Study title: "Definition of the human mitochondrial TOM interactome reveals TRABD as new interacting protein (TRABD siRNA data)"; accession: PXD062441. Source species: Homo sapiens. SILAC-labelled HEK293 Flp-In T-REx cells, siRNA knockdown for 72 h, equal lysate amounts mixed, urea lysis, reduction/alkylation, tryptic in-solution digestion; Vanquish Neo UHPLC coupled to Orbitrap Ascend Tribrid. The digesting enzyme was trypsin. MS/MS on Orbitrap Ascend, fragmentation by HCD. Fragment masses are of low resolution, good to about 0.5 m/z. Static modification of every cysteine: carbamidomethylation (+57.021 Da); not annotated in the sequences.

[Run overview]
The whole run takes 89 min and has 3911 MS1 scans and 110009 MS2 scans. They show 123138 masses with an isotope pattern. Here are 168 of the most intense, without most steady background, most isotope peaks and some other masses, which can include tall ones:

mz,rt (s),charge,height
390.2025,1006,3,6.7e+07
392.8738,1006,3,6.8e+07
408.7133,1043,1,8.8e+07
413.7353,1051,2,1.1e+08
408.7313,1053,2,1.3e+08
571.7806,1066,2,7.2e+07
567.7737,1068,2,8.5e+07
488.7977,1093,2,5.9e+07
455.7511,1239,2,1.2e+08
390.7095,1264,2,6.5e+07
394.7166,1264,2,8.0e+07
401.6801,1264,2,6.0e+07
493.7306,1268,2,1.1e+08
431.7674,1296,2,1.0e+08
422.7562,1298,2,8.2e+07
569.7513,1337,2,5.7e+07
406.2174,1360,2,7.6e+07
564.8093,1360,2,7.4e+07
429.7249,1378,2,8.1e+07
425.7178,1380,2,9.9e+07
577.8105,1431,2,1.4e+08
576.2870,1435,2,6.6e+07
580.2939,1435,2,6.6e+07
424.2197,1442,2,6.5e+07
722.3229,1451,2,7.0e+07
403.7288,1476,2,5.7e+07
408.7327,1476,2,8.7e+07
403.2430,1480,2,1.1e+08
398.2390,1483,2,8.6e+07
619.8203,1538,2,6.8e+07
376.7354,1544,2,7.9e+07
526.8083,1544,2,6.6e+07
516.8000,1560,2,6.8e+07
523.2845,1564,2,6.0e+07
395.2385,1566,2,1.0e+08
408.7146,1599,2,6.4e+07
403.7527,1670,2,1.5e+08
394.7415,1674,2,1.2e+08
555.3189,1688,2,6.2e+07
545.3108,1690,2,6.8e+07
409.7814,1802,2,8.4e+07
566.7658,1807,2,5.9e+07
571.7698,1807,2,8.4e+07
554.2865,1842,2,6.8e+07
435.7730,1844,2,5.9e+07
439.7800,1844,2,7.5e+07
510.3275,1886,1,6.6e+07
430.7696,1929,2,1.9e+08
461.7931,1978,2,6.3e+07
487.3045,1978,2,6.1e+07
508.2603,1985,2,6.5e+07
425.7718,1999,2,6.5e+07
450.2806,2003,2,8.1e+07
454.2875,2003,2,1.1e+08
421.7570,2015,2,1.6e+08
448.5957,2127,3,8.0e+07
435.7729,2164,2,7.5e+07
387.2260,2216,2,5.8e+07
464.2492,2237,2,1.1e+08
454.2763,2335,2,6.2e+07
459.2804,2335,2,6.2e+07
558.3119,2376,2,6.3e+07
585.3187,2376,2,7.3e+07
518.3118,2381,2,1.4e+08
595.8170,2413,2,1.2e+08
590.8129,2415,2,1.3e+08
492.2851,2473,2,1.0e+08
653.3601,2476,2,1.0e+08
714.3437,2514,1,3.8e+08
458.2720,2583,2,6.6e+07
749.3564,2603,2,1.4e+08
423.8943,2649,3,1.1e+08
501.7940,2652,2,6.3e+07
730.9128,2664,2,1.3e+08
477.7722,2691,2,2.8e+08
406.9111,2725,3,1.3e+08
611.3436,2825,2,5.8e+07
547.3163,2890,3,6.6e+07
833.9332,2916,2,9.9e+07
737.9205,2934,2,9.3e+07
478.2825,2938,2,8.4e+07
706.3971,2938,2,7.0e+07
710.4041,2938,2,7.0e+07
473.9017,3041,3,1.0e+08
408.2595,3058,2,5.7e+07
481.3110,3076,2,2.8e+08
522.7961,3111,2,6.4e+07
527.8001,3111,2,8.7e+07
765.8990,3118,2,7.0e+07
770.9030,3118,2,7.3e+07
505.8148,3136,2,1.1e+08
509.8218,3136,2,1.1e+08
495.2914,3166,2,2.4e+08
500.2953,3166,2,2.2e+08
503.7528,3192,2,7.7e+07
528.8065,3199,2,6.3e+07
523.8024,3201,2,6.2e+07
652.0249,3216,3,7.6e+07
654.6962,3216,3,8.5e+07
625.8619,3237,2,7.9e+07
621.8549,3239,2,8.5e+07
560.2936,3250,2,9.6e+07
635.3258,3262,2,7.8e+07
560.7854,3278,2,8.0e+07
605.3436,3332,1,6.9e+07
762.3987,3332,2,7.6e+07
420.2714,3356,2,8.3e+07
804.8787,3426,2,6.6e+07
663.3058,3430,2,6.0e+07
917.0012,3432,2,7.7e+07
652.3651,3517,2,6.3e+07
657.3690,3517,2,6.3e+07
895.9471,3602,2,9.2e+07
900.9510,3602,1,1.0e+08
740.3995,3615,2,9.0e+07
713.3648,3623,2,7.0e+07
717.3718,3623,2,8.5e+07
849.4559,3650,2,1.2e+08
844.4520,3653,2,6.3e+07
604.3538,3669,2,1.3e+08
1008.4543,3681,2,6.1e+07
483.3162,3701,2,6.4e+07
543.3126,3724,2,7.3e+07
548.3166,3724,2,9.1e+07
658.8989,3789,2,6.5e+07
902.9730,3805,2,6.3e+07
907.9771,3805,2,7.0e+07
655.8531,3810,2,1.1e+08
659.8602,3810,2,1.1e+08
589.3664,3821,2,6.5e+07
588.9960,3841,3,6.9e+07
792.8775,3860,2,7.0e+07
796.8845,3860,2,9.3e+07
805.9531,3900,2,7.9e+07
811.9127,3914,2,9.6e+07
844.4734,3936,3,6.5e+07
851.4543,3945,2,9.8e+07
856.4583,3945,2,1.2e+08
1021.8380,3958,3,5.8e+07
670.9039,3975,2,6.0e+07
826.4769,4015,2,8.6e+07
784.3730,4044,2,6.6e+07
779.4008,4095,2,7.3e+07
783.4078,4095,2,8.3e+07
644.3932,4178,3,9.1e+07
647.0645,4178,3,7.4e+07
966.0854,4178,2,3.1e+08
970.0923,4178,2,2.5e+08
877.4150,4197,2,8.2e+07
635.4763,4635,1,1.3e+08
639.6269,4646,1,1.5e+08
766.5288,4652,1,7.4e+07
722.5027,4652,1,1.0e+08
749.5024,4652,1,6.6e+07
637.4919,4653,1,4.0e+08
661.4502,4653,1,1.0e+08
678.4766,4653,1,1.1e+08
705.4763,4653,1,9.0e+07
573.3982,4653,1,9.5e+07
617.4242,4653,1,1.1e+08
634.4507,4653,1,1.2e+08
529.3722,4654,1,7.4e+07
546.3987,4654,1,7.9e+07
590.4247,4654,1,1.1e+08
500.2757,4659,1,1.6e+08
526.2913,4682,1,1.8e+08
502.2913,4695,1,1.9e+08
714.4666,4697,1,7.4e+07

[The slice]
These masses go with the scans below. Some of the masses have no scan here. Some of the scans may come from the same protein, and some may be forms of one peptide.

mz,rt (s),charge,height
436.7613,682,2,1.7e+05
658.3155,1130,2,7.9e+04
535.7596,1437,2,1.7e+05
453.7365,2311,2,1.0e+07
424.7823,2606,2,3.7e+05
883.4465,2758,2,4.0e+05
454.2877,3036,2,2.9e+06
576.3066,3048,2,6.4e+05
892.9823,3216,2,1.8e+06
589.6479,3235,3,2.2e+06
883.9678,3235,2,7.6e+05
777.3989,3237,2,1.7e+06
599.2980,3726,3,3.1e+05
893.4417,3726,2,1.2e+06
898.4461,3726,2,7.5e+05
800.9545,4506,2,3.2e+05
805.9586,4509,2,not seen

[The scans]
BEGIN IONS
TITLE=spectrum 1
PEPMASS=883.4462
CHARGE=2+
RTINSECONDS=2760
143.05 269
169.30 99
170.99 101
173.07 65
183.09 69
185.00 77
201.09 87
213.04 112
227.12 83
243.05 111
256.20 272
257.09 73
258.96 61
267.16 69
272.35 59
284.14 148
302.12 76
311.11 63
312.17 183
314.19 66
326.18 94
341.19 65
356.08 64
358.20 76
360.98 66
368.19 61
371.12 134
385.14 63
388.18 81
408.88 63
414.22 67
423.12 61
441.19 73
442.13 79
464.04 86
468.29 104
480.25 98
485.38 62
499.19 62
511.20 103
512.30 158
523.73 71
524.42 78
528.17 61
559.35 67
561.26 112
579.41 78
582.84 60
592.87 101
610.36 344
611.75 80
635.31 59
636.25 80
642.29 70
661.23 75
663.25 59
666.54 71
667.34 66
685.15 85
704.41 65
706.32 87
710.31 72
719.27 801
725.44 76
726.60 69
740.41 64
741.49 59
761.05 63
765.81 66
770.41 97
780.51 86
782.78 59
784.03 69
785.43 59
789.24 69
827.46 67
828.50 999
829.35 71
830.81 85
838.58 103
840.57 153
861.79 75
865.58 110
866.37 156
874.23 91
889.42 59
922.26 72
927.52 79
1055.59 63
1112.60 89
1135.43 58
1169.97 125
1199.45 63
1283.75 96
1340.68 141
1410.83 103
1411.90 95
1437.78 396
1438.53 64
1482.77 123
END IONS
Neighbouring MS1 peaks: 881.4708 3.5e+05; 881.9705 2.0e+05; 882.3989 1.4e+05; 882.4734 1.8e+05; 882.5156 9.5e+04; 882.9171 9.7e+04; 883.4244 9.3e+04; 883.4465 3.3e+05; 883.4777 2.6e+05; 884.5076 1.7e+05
Putative IDs:
1. AVGTPGGGGGGAVPGISAMSR[Label:13C(6)15N(4)] [0.99]
Protein: Protein PRRC2A (PRRC2A, P48634)
Ions assigned: a(2) (143.05), b(4)-H2O (311.11), b(4)-NH3 (312.17), y(3)-H2O (385.14), a(7) (512.30), y(5) (561.26), b(8)-H2O (579.41), y(17)++ (719.27), a(11) (740.41), y(8) (828.50), y(8) iso1 (829.35), y(9) (927.52), y(11) (1055.59), y(12) (1112.60), y(15) (1283.75), y(16) (1340.68), y(17) (1437.78)

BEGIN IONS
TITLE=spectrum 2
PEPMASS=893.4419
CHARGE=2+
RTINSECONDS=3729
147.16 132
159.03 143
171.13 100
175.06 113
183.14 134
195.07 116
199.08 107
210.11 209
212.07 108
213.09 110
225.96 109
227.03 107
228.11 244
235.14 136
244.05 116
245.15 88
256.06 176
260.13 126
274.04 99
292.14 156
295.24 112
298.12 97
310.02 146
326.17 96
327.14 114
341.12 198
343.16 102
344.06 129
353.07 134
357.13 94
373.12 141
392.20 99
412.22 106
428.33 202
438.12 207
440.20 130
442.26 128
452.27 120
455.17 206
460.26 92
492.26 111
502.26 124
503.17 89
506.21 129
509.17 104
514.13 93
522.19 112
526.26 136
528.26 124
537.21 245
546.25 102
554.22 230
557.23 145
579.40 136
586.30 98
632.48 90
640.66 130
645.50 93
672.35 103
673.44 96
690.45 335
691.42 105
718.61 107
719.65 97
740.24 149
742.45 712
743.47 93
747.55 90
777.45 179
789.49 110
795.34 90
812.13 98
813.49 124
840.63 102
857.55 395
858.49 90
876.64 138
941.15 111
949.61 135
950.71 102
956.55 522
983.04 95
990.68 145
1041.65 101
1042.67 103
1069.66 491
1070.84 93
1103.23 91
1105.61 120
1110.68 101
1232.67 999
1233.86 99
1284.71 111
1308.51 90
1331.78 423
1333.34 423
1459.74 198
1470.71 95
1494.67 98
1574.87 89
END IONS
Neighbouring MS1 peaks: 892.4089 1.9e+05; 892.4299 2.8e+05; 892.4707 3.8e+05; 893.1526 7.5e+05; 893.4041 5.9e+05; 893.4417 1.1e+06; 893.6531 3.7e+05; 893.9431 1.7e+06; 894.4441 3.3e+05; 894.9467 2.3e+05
Putative IDs:
1. NPDQVYLVDYGLAYR [0.99]
Protein: Serine/threonine-protein kinase VRK1 (VRK1, Q99986)
Ions assigned: y(1) (175.06), b(2)-NH3 (195.07), b(2) (212.07), b(3) (327.14), b(4)-NH3 (438.12), b(4) (455.17), a(5) or y(9)-H2O++ (526.26), b(5)-NH3 (537.21), b(5) (554.22), y(5) (579.40), y(6) (742.45), y(6) iso1 (743.47), y(7) (857.55), y(7) iso1 (858.49), y(8) (956.55), y(9) (1069.66), y(9) iso1 (1070.84), y(10) (1232.67), y(10) iso1 (1233.86), y(11) (1331.78), y(12) (1459.74), y(13) (1574.87)

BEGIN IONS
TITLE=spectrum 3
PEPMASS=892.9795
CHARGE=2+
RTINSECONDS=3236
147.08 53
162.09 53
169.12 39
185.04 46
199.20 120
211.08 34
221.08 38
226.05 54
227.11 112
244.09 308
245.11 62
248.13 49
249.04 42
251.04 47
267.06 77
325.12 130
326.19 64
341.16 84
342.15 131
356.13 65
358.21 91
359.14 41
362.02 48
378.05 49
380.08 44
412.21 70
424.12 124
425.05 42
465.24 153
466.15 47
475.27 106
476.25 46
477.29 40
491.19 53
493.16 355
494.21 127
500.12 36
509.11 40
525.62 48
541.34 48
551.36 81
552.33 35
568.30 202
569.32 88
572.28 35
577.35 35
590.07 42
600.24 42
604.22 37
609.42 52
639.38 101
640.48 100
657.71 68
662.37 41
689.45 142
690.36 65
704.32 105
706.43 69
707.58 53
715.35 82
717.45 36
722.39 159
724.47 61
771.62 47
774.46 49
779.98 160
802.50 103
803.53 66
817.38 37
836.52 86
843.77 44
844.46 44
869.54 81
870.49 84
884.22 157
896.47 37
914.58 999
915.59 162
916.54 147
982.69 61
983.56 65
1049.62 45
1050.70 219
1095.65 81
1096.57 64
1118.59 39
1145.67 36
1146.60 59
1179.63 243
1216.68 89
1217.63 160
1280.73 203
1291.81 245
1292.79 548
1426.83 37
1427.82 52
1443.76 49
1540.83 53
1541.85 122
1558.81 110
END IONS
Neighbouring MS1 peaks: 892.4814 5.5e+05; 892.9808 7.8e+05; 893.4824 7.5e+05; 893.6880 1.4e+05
Putative IDs:
1. LLDYTEK[Label:13C(6)15N(2)]PLYENLR[Label:13C(6)15N(4)] [0.99]
Protein: Serine/threonine-protein kinase VRK1 (VRK1, Q99986)
Ions assigned: y(1) (185.04), a(2) (199.20), b(2) (227.11), b(3) (342.15), y(3) (412.21), y(4) (541.34), y(5) (704.32), b(6)-H2O (717.45), y(11)++ (722.39), y(12)++ (779.98), y(6) (817.38), y(13)++ (836.52), prec-H2O++ (884.22), y(7)-H2O (896.47), y(7) (914.58), y(7) iso1 (915.59), y(8) (1050.70), y(9) (1179.63), a(10) (1216.68), y(10) (1280.73), y(11)-NH3 (1426.83), y(11) (1443.76), y(12)-H2O (1540.83), y(12)-NH3 (1541.85), y(12) (1558.81)

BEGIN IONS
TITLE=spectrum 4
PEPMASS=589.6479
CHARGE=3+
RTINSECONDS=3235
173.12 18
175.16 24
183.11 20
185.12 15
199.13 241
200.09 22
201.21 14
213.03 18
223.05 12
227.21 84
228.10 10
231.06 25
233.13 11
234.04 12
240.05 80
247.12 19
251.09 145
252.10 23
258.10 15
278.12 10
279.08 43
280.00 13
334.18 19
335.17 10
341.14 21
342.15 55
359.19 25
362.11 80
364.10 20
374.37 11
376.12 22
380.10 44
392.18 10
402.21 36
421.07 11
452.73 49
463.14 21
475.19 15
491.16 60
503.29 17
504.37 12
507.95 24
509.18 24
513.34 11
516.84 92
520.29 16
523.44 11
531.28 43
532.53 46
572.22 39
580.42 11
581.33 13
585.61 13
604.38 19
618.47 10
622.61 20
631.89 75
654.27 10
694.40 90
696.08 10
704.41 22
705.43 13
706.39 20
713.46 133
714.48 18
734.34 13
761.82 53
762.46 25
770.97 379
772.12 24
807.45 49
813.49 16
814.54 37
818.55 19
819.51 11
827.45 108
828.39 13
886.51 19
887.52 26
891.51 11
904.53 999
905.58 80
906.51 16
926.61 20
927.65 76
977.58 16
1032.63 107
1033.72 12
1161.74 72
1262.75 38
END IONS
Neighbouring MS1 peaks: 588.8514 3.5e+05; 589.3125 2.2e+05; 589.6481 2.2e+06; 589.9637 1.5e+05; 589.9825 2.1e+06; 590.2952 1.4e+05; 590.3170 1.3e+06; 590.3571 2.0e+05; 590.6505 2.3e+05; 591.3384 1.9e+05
Against scan 3, this peptide measures about 18.02 Da lighter. The peaks in common include that scan's b(2) and b(3). Shifted by that mass, divided by the ion's charge: that scan's y(8) to 1032.63, y(9) to 1161.74, y(10) to 1262.75, y(11)++ to 713.46, y(12)++ to 770.97.
Putative IDs:
1. LLDYTEKPLYENLR [0.99]
Protein: Serine/threonine-protein kinase VRK1 (VRK1, Q99986)
Ions assigned: y(1) (175.16), a(2) (199.13), b(2) (227.21), b(3) (342.15), y(3) (402.21), y(7)++ (452.73), y(8)++ (516.84), y(4) (531.28), y(10)++ (631.89), y(5) (694.40), y(11)-H2O++ (704.41), y(11)++ (713.46), y(12)++ (770.97), y(6) (807.45), y(13)++ (827.45), y(7)-NH3 (887.52), y(7) (904.53), y(7) iso1 (905.58), y(8) (1032.63), y(8) iso1 (1033.72), y(9) (1161.74), y(10) (1262.75)

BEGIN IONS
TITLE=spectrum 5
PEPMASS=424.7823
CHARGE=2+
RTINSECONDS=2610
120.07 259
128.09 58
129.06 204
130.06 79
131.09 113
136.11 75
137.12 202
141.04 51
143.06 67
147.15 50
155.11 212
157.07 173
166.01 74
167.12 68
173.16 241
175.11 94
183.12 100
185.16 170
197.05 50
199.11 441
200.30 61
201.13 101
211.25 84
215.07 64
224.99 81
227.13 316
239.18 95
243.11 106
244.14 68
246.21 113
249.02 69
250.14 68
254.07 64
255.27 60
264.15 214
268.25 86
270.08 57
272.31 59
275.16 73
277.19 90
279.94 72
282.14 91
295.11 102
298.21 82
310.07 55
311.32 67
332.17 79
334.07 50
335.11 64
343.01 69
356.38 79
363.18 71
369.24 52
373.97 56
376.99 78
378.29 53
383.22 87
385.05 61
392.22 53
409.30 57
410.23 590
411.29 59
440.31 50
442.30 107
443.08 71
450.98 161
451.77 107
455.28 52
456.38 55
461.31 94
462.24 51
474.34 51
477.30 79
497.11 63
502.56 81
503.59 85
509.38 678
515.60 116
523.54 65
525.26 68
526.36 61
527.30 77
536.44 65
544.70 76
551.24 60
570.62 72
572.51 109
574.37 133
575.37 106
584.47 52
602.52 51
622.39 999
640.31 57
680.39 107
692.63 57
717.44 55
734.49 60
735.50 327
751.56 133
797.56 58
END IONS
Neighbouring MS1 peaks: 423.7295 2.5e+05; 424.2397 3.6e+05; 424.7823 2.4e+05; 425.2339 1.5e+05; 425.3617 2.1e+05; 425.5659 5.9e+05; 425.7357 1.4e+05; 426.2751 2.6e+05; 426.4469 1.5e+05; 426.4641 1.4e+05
Putative IDs:
1. LLLVGAPR[Label:13C(6)15N(4)] [0.99]
Protein: Integrin alpha-6 (ITGA6, P23229)
Ions assigned: y(1) (185.16), a(2) (199.11), b(2) (227.13), y(2)-H2O (264.15), y(2) (282.14), y(4) (410.23), y(4) iso1 (411.29), y(5) (509.38), y(6) (622.39), y(7) (735.50)

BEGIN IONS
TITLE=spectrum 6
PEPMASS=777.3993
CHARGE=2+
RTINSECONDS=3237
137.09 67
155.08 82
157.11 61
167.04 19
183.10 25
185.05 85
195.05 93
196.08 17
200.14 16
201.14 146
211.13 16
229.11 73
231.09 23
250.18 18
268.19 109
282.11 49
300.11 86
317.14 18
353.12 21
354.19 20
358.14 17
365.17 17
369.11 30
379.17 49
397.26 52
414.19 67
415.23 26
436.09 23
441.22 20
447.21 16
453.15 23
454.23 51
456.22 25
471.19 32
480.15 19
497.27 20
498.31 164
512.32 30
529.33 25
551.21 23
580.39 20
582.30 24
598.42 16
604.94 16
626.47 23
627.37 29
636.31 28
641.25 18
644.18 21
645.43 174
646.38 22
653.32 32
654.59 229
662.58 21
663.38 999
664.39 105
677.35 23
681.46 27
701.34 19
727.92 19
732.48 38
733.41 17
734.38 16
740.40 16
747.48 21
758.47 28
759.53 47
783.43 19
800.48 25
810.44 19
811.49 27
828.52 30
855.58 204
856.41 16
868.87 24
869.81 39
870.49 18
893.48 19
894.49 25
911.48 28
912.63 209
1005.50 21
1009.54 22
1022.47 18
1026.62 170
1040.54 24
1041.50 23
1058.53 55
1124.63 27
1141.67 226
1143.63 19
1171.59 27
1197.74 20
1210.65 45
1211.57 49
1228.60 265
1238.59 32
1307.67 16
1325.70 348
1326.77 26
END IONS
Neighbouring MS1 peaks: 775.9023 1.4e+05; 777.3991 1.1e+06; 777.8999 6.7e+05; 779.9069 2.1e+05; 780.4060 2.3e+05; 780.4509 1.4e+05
Putative IDs:
1. VEPSDNGPLFTELK[Label:13C(6)15N(2)] [0.99]
Protein: Serine/threonine-protein kinase VRK1 (VRK1, Q99986)
Ions assigned: y(1)-H2O (137.09), y(1) (155.08), a(2) (201.14), b(2) (229.11), y(2) (268.19), y(3)-H2O (379.17), y(3) (397.26), y(4) (498.31), y(5)-H2O (627.37), y(5) (645.43), y(5) iso1 (646.38), y(12)-H2O++ (654.59), y(12)++ (663.38), y(6) (758.47), y(7) (855.58), y(7) iso1 (856.41), y(8)-H2O (894.49), y(8) (912.63), y(9)-NH3 (1009.54), y(9) (1026.62), y(10)-NH3 (1124.63), y(10) (1141.67), y(11)-H2O (1210.65), y(11)-NH3 (1211.57), y(11) (1228.60), y(12) (1325.70), y(12) iso1 (1326.77)

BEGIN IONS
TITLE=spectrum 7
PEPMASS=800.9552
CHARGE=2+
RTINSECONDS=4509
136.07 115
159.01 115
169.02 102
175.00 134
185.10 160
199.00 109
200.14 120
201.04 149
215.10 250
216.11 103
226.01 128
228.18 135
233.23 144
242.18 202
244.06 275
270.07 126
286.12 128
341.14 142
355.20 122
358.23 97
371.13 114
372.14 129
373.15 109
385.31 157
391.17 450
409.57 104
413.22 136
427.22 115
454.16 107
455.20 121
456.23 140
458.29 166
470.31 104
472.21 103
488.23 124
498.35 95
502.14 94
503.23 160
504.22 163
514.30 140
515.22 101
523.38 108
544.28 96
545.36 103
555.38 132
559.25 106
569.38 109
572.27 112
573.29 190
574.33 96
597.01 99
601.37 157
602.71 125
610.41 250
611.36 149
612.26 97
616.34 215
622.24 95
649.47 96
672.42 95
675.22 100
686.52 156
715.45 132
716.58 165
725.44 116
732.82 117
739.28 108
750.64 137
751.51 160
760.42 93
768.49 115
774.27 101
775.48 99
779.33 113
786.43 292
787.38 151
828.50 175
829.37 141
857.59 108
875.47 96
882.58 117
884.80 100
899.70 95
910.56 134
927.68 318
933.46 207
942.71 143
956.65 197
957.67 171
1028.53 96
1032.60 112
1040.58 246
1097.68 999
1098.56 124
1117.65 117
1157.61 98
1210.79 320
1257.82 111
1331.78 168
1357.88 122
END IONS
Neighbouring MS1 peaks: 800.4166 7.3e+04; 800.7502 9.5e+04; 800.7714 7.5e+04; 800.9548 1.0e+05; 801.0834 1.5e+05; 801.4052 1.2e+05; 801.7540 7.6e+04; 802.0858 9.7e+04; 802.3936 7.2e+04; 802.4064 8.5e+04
Putative IDs:
1. NEFIGLQLLDVLAR [0.99]
Protein: Inverted formin-2 (INF2, Q27J81)
Ions assigned: y(1) (175.00), b(2)-H2O (226.01), y(2)-H2O (228.18), b(2) (244.06), b(3) (391.17), y(4) (458.29), b(4) (504.22), b(5)-NH3 (544.28), y(5) (573.29), y(5) iso1 (574.33), y(6) (686.52), y(8)-NH3 (910.56), y(8) (927.68), b(9) (1028.53), y(9) (1040.58), y(10) (1097.68), y(10) iso1 (1098.56), y(11) (1210.79), y(12) (1357.88)

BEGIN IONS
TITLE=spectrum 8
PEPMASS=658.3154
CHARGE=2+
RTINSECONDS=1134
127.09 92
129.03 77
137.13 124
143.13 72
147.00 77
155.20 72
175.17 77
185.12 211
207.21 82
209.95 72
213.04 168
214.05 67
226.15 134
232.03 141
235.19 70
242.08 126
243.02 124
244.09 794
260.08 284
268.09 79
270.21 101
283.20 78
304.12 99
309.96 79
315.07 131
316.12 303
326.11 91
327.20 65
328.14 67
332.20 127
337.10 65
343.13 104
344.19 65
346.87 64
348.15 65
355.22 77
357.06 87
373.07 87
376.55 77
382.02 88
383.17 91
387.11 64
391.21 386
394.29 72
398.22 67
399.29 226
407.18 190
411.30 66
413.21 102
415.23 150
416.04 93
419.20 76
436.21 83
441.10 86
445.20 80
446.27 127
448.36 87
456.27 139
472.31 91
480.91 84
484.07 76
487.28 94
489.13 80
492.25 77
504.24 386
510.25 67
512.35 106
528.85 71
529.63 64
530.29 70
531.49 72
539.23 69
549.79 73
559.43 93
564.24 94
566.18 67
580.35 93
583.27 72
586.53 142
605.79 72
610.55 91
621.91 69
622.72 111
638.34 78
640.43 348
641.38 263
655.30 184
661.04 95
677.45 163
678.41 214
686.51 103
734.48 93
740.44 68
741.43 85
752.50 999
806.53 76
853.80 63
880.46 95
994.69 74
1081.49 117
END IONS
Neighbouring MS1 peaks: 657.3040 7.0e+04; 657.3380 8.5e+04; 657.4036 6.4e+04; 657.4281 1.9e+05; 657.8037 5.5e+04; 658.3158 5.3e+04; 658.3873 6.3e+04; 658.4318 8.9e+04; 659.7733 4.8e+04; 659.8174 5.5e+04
Putative IDs:
1. FSSNQPPAAGSSR[Label:13C(6)15N(4)] [0.99]
Protein: Inverted formin-2 (INF2, Q27J81)
Ions assigned: y(1) (185.12), a(2) (207.21), b(2) (235.19), b(3)-H2O (304.12), y(7)++ (328.14), y(4)-H2O (398.22), b(4)-NH3 (419.20), b(4) (436.21), y(5) (487.28), b(5) (564.24), y(7)-NH3 (638.34), y(7) (655.30), b(7)-H2O (740.44), y(8) (752.50), y(9) (880.46), y(11) (1081.49)

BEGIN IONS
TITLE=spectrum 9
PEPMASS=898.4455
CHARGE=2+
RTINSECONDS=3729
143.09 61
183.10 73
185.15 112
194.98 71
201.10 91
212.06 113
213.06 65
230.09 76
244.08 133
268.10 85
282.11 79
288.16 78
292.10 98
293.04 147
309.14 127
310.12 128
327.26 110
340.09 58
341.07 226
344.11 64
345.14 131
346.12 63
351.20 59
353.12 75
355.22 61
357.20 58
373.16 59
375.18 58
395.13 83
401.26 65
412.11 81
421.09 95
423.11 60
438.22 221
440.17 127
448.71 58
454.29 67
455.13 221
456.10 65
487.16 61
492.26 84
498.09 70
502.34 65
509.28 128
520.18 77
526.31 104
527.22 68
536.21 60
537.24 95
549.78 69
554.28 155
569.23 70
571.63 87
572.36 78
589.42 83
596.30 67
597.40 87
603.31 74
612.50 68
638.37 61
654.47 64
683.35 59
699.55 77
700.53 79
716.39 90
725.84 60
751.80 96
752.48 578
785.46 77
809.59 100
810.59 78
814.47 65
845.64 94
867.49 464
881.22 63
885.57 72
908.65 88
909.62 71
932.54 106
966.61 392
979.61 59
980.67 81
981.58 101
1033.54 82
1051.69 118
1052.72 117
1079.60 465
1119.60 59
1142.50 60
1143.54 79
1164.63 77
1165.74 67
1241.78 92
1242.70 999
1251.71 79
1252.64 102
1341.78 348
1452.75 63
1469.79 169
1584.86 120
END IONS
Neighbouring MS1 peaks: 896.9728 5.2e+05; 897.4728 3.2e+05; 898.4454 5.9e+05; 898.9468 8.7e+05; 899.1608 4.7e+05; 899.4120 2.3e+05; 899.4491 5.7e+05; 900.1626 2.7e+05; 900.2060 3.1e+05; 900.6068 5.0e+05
Against scan 2, the neutral mass is about 10.01 Da heavier. Shared peaks include scan 2's b(2), b(3), b(4) and b(5). Moved by the same mass: that scan's y(1) to 185.15, y(5) to 589.42, y(6) to 752.48, y(7) to 867.49, y(8) to 966.61.
Putative IDs:
1. NPDQVYLVDYGLAYR[Label:13C(6)15N(4)] [0.99]
Protein: Serine/threonine-protein kinase VRK1 (VRK1, Q99986)
Ions assigned: y(1) (185.15), b(2) (212.06), b(3)-H2O (309.14), b(3)-NH3 (310.12), b(3) (327.26), y(3)-H2O (401.26), b(4)-NH3 (438.22), b(4) (455.13), b(4) iso1 (456.10), a(5) (526.31), b(5)-H2O (536.21), b(5)-NH3 (537.24), b(5) (554.28), y(5)-NH3 (572.36), y(5) (589.42), y(6) (752.48), y(7) (867.49), y(8) (966.61), y(9) (1079.60), y(10) (1242.70), y(11) (1341.78), y(12)-NH3 (1452.75), y(12) (1469.79), y(13) (1584.86)

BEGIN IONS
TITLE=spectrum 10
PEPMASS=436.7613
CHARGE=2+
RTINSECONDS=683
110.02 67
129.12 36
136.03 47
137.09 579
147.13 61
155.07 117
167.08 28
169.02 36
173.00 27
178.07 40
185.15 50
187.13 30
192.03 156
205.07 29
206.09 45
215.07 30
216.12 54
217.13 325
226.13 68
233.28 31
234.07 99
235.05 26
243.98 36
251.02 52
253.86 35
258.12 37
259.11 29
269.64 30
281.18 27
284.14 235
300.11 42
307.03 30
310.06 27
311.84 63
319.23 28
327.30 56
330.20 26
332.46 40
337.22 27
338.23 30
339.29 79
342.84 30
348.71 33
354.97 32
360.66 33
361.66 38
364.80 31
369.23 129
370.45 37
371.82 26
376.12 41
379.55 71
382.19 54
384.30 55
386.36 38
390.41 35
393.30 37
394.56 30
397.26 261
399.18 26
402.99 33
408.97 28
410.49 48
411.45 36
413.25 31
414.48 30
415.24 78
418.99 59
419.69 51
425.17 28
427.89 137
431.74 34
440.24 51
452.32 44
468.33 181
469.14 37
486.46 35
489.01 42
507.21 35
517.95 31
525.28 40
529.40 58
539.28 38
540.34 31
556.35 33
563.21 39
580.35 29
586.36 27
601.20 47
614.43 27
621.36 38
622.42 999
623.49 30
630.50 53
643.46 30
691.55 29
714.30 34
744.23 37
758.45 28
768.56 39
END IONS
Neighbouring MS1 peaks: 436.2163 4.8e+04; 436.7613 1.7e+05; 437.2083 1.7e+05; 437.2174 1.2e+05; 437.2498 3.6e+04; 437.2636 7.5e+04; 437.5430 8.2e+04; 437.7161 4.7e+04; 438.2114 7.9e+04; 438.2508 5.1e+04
Putative IDs:
1. NK[Label:13C(6)15N(2)]PGEIAK[Label:13C(6)15N(2)] [0.99]
Protein: Serine/threonine-protein kinase VRK1 (VRK1, Q99986)
Ions assigned: y(1)-H2O (137.09), y(1) (155.07), b(2)-H2O (233.28), b(2)-NH3 (234.07), b(3)-H2O (330.20), y(3) (339.29), prec-H2O++ (427.89), y(4) (468.33), y(4) iso1 (469.14), y(6) (622.42), y(6) iso1 (623.49)

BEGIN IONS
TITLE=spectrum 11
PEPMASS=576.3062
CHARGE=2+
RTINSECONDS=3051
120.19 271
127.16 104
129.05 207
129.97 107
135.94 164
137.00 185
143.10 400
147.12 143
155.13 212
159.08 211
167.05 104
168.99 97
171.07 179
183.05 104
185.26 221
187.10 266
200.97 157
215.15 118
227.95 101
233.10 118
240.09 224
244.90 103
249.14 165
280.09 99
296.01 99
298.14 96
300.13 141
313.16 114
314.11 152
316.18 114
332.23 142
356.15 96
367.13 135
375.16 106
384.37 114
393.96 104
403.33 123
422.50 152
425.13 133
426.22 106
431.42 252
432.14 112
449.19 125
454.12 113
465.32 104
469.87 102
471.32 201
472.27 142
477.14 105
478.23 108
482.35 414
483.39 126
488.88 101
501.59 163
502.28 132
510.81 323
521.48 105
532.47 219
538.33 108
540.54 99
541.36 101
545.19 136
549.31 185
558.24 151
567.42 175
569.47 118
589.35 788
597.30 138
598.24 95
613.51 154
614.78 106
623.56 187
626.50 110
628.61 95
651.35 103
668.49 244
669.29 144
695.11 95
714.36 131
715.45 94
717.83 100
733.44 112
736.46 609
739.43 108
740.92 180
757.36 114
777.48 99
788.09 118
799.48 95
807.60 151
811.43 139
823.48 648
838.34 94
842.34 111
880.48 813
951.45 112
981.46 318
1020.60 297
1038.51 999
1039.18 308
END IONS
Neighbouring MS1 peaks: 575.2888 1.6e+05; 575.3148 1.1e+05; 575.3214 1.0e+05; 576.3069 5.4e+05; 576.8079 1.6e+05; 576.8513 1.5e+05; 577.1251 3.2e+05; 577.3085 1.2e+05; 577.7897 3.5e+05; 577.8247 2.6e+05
Putative IDs:
1. IGTGSFGTVFR[Label:13C(6)15N(4)] [0.99]
Protein: Serine/threonine-protein kinase A-Raf (ARAF, P10398)
Ions assigned: imm. F (120.19), a(2) (143.10), b(2) (171.07), y(1) (185.26), y(2) (332.23), y(3) (431.42), y(4) (532.47), prec-H2O++ (567.42), y(5) (589.35), y(6) (736.46), y(7) (823.48), y(8) (880.48), y(9) (981.46), y(10) (1038.51)

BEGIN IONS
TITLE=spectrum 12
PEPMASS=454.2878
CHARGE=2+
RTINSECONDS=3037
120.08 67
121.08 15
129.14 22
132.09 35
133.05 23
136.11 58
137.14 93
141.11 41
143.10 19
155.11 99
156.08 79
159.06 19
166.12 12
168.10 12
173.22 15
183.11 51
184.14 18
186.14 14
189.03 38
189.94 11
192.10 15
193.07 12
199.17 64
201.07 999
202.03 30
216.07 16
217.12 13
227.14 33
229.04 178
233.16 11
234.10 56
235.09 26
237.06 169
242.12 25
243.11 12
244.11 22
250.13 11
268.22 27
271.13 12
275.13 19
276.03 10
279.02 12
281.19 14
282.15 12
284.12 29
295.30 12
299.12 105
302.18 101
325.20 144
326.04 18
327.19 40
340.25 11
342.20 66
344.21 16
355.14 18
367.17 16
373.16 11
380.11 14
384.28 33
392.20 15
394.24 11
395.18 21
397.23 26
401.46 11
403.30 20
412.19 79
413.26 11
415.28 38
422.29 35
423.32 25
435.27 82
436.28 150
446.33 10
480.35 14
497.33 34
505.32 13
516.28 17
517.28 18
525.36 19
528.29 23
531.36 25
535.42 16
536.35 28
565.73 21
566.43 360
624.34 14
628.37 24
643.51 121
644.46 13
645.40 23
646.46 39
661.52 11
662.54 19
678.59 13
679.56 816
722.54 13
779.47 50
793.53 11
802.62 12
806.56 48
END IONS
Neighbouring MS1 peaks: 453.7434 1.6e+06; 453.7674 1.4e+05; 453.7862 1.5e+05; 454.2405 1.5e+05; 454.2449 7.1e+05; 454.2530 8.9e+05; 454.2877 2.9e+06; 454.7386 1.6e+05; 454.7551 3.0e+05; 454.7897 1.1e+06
Putative IDs:
1. DILLQGLK[Label:13C(6)15N(2)] [0.99]
Protein: Serine/threonine-protein kinase VRK1 (VRK1, Q99986)
Ions assigned: y(1)-H2O (137.14), y(1) (155.11), a(2) (201.07), y(4)++ (227.14), b(2) (229.04), y(2) (268.22), y(3) (325.20), b(3) (342.20), y(4)-H2O (435.27), y(4)-NH3 (436.28), y(5) (566.43), y(6) (679.56)

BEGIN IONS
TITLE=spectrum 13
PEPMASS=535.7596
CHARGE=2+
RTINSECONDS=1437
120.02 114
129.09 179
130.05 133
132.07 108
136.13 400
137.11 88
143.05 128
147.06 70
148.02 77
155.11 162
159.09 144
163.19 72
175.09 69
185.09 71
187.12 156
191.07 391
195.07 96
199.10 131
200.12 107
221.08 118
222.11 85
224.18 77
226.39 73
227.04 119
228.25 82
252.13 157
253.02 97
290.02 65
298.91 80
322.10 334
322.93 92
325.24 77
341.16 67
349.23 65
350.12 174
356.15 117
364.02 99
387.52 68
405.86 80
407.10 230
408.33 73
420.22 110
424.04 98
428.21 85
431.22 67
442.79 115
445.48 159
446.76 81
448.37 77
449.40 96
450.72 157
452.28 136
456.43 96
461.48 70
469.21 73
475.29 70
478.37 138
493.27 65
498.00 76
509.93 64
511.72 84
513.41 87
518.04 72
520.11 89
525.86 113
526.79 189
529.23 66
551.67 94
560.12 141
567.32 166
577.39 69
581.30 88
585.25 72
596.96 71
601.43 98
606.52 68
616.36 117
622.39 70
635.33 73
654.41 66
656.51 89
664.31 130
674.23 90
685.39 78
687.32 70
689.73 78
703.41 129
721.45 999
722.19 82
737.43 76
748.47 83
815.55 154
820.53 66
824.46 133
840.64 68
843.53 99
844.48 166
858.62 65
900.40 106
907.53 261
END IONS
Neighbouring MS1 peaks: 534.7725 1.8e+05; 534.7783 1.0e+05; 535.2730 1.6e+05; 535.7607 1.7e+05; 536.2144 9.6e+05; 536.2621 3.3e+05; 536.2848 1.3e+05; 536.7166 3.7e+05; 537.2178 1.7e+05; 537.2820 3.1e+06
Putative IDs:
1. YWGSGLHDK[Label:13C(6)15N(2)] [0.99]
Protein: Serine/threonine-protein kinase VRK1 (VRK1, Q99986)
Ions assigned: y(1) (155.11), imm. W (159.09), a(2) (322.10), b(2) (350.12), b(3) or y(3) (407.10), prec-H2O++ (526.79), y(5) (577.39), y(6) or b(6) (664.31), y(7) (721.45), y(8) (907.53)

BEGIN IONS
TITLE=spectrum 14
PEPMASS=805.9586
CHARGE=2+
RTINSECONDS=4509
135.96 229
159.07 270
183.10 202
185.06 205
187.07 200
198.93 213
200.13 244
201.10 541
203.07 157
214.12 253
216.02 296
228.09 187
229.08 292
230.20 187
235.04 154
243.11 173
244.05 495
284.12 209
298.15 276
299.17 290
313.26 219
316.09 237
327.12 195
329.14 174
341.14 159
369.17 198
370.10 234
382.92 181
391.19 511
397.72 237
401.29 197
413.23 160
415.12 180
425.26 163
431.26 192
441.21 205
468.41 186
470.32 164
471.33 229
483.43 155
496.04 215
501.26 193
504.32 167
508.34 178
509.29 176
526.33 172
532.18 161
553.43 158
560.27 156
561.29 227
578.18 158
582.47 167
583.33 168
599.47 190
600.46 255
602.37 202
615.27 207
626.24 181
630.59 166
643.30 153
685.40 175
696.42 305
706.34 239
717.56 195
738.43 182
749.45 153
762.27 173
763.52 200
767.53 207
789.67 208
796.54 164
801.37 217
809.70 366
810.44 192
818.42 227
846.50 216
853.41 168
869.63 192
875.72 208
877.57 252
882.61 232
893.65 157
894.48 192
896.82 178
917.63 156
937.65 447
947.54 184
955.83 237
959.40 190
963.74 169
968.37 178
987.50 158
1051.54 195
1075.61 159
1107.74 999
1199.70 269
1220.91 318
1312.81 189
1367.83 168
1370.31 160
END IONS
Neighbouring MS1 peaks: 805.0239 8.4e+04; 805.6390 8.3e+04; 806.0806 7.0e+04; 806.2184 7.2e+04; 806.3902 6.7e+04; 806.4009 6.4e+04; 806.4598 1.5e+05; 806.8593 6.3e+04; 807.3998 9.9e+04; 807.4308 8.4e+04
Compared with scan 7, the neutral mass is about 10.01 Da heavier. The peaks in common include scan 7's b(2), b(3) and b(4). Shifted by that mass: that scan's y(1) to 185.06, y(4) to 468.41, y(5) to 583.33, y(6) to 696.42, y(8) to 937.65.
Putative IDs:
1. NEFIGLQLLDVLAR[Label:13C(6)15N(4)] [0.99]
Protein: Inverted formin-2 (INF2, Q27J81)
Ions assigned: y(1) (185.06), a(2) (216.02), b(2) (244.05), y(3) (369.17), b(3) (391.19), y(4) (468.41), b(4) (504.32), b(5) (561.29), y(5) (583.33), y(6) (696.42), y(7) (809.70), y(8) (937.65), y(10) (1107.74), y(11) (1220.91), y(12) (1367.83)

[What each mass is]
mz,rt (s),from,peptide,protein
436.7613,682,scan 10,NK[Label:13C(6)15N(2)]PGEIAK[Label:13C(6)15N(2)],VRK1
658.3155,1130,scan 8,FSSNQPPAAGSSR[Label:13C(6)15N(4)],INF2
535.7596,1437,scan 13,YWGSGLHDK[Label:13C(6)15N(2)],VRK1
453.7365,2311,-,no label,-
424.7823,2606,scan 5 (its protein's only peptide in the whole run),LLLVGAPR[Label:13C(6)15N(4)],ITGA6 (rests on one peptide)
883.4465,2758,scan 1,AVGTPGGGGGGAVPGISAMSR[Label:13C(6)15N(4)],PRRC2A
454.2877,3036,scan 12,DILLQGLK[Label:13C(6)15N(2)],VRK1
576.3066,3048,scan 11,IGTGSFGTVFR[Label:13C(6)15N(4)],ARAF
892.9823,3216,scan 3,LLDYTEK[Label:13C(6)15N(2)]PLYENLR[Label:13C(6)15N(4)],VRK1
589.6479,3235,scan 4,LLDYTEKPLYENLR,VRK1
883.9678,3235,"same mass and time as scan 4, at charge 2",LLDYTEKPLYENLR,VRK1
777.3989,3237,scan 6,VEPSDNGPLFTELK[Label:13C(6)15N(2)],VRK1
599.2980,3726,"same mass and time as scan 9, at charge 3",NPDQVYLVDYGLAYR[Label:13C(6)15N(4)],VRK1
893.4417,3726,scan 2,NPDQVYLVDYGLAYR,VRK1
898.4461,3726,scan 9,NPDQVYLVDYGLAYR[Label:13C(6)15N(4)],VRK1
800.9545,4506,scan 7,NEFIGLQLLDVLAR,INF2
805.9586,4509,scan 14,NEFIGLQLLDVLAR[Label:13C(6)15N(4)],INF2

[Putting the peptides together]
- Scans 2, 3, 4, 6, 9, 10, 12 and 13: 6 peptides of Serine/threonine-protein kinase VRK1 (VRK1, Q99986). These scans cover residues 72-85, 113-121, 189-203, 294-301 and 308-329 of its 396 residues.
- Scans 7, 8 and 14: 2 peptides of Inverted formin-2 (INF2, Q27J81). These scans cover residues 219-232 and 1116-1128 of its 1249 residues.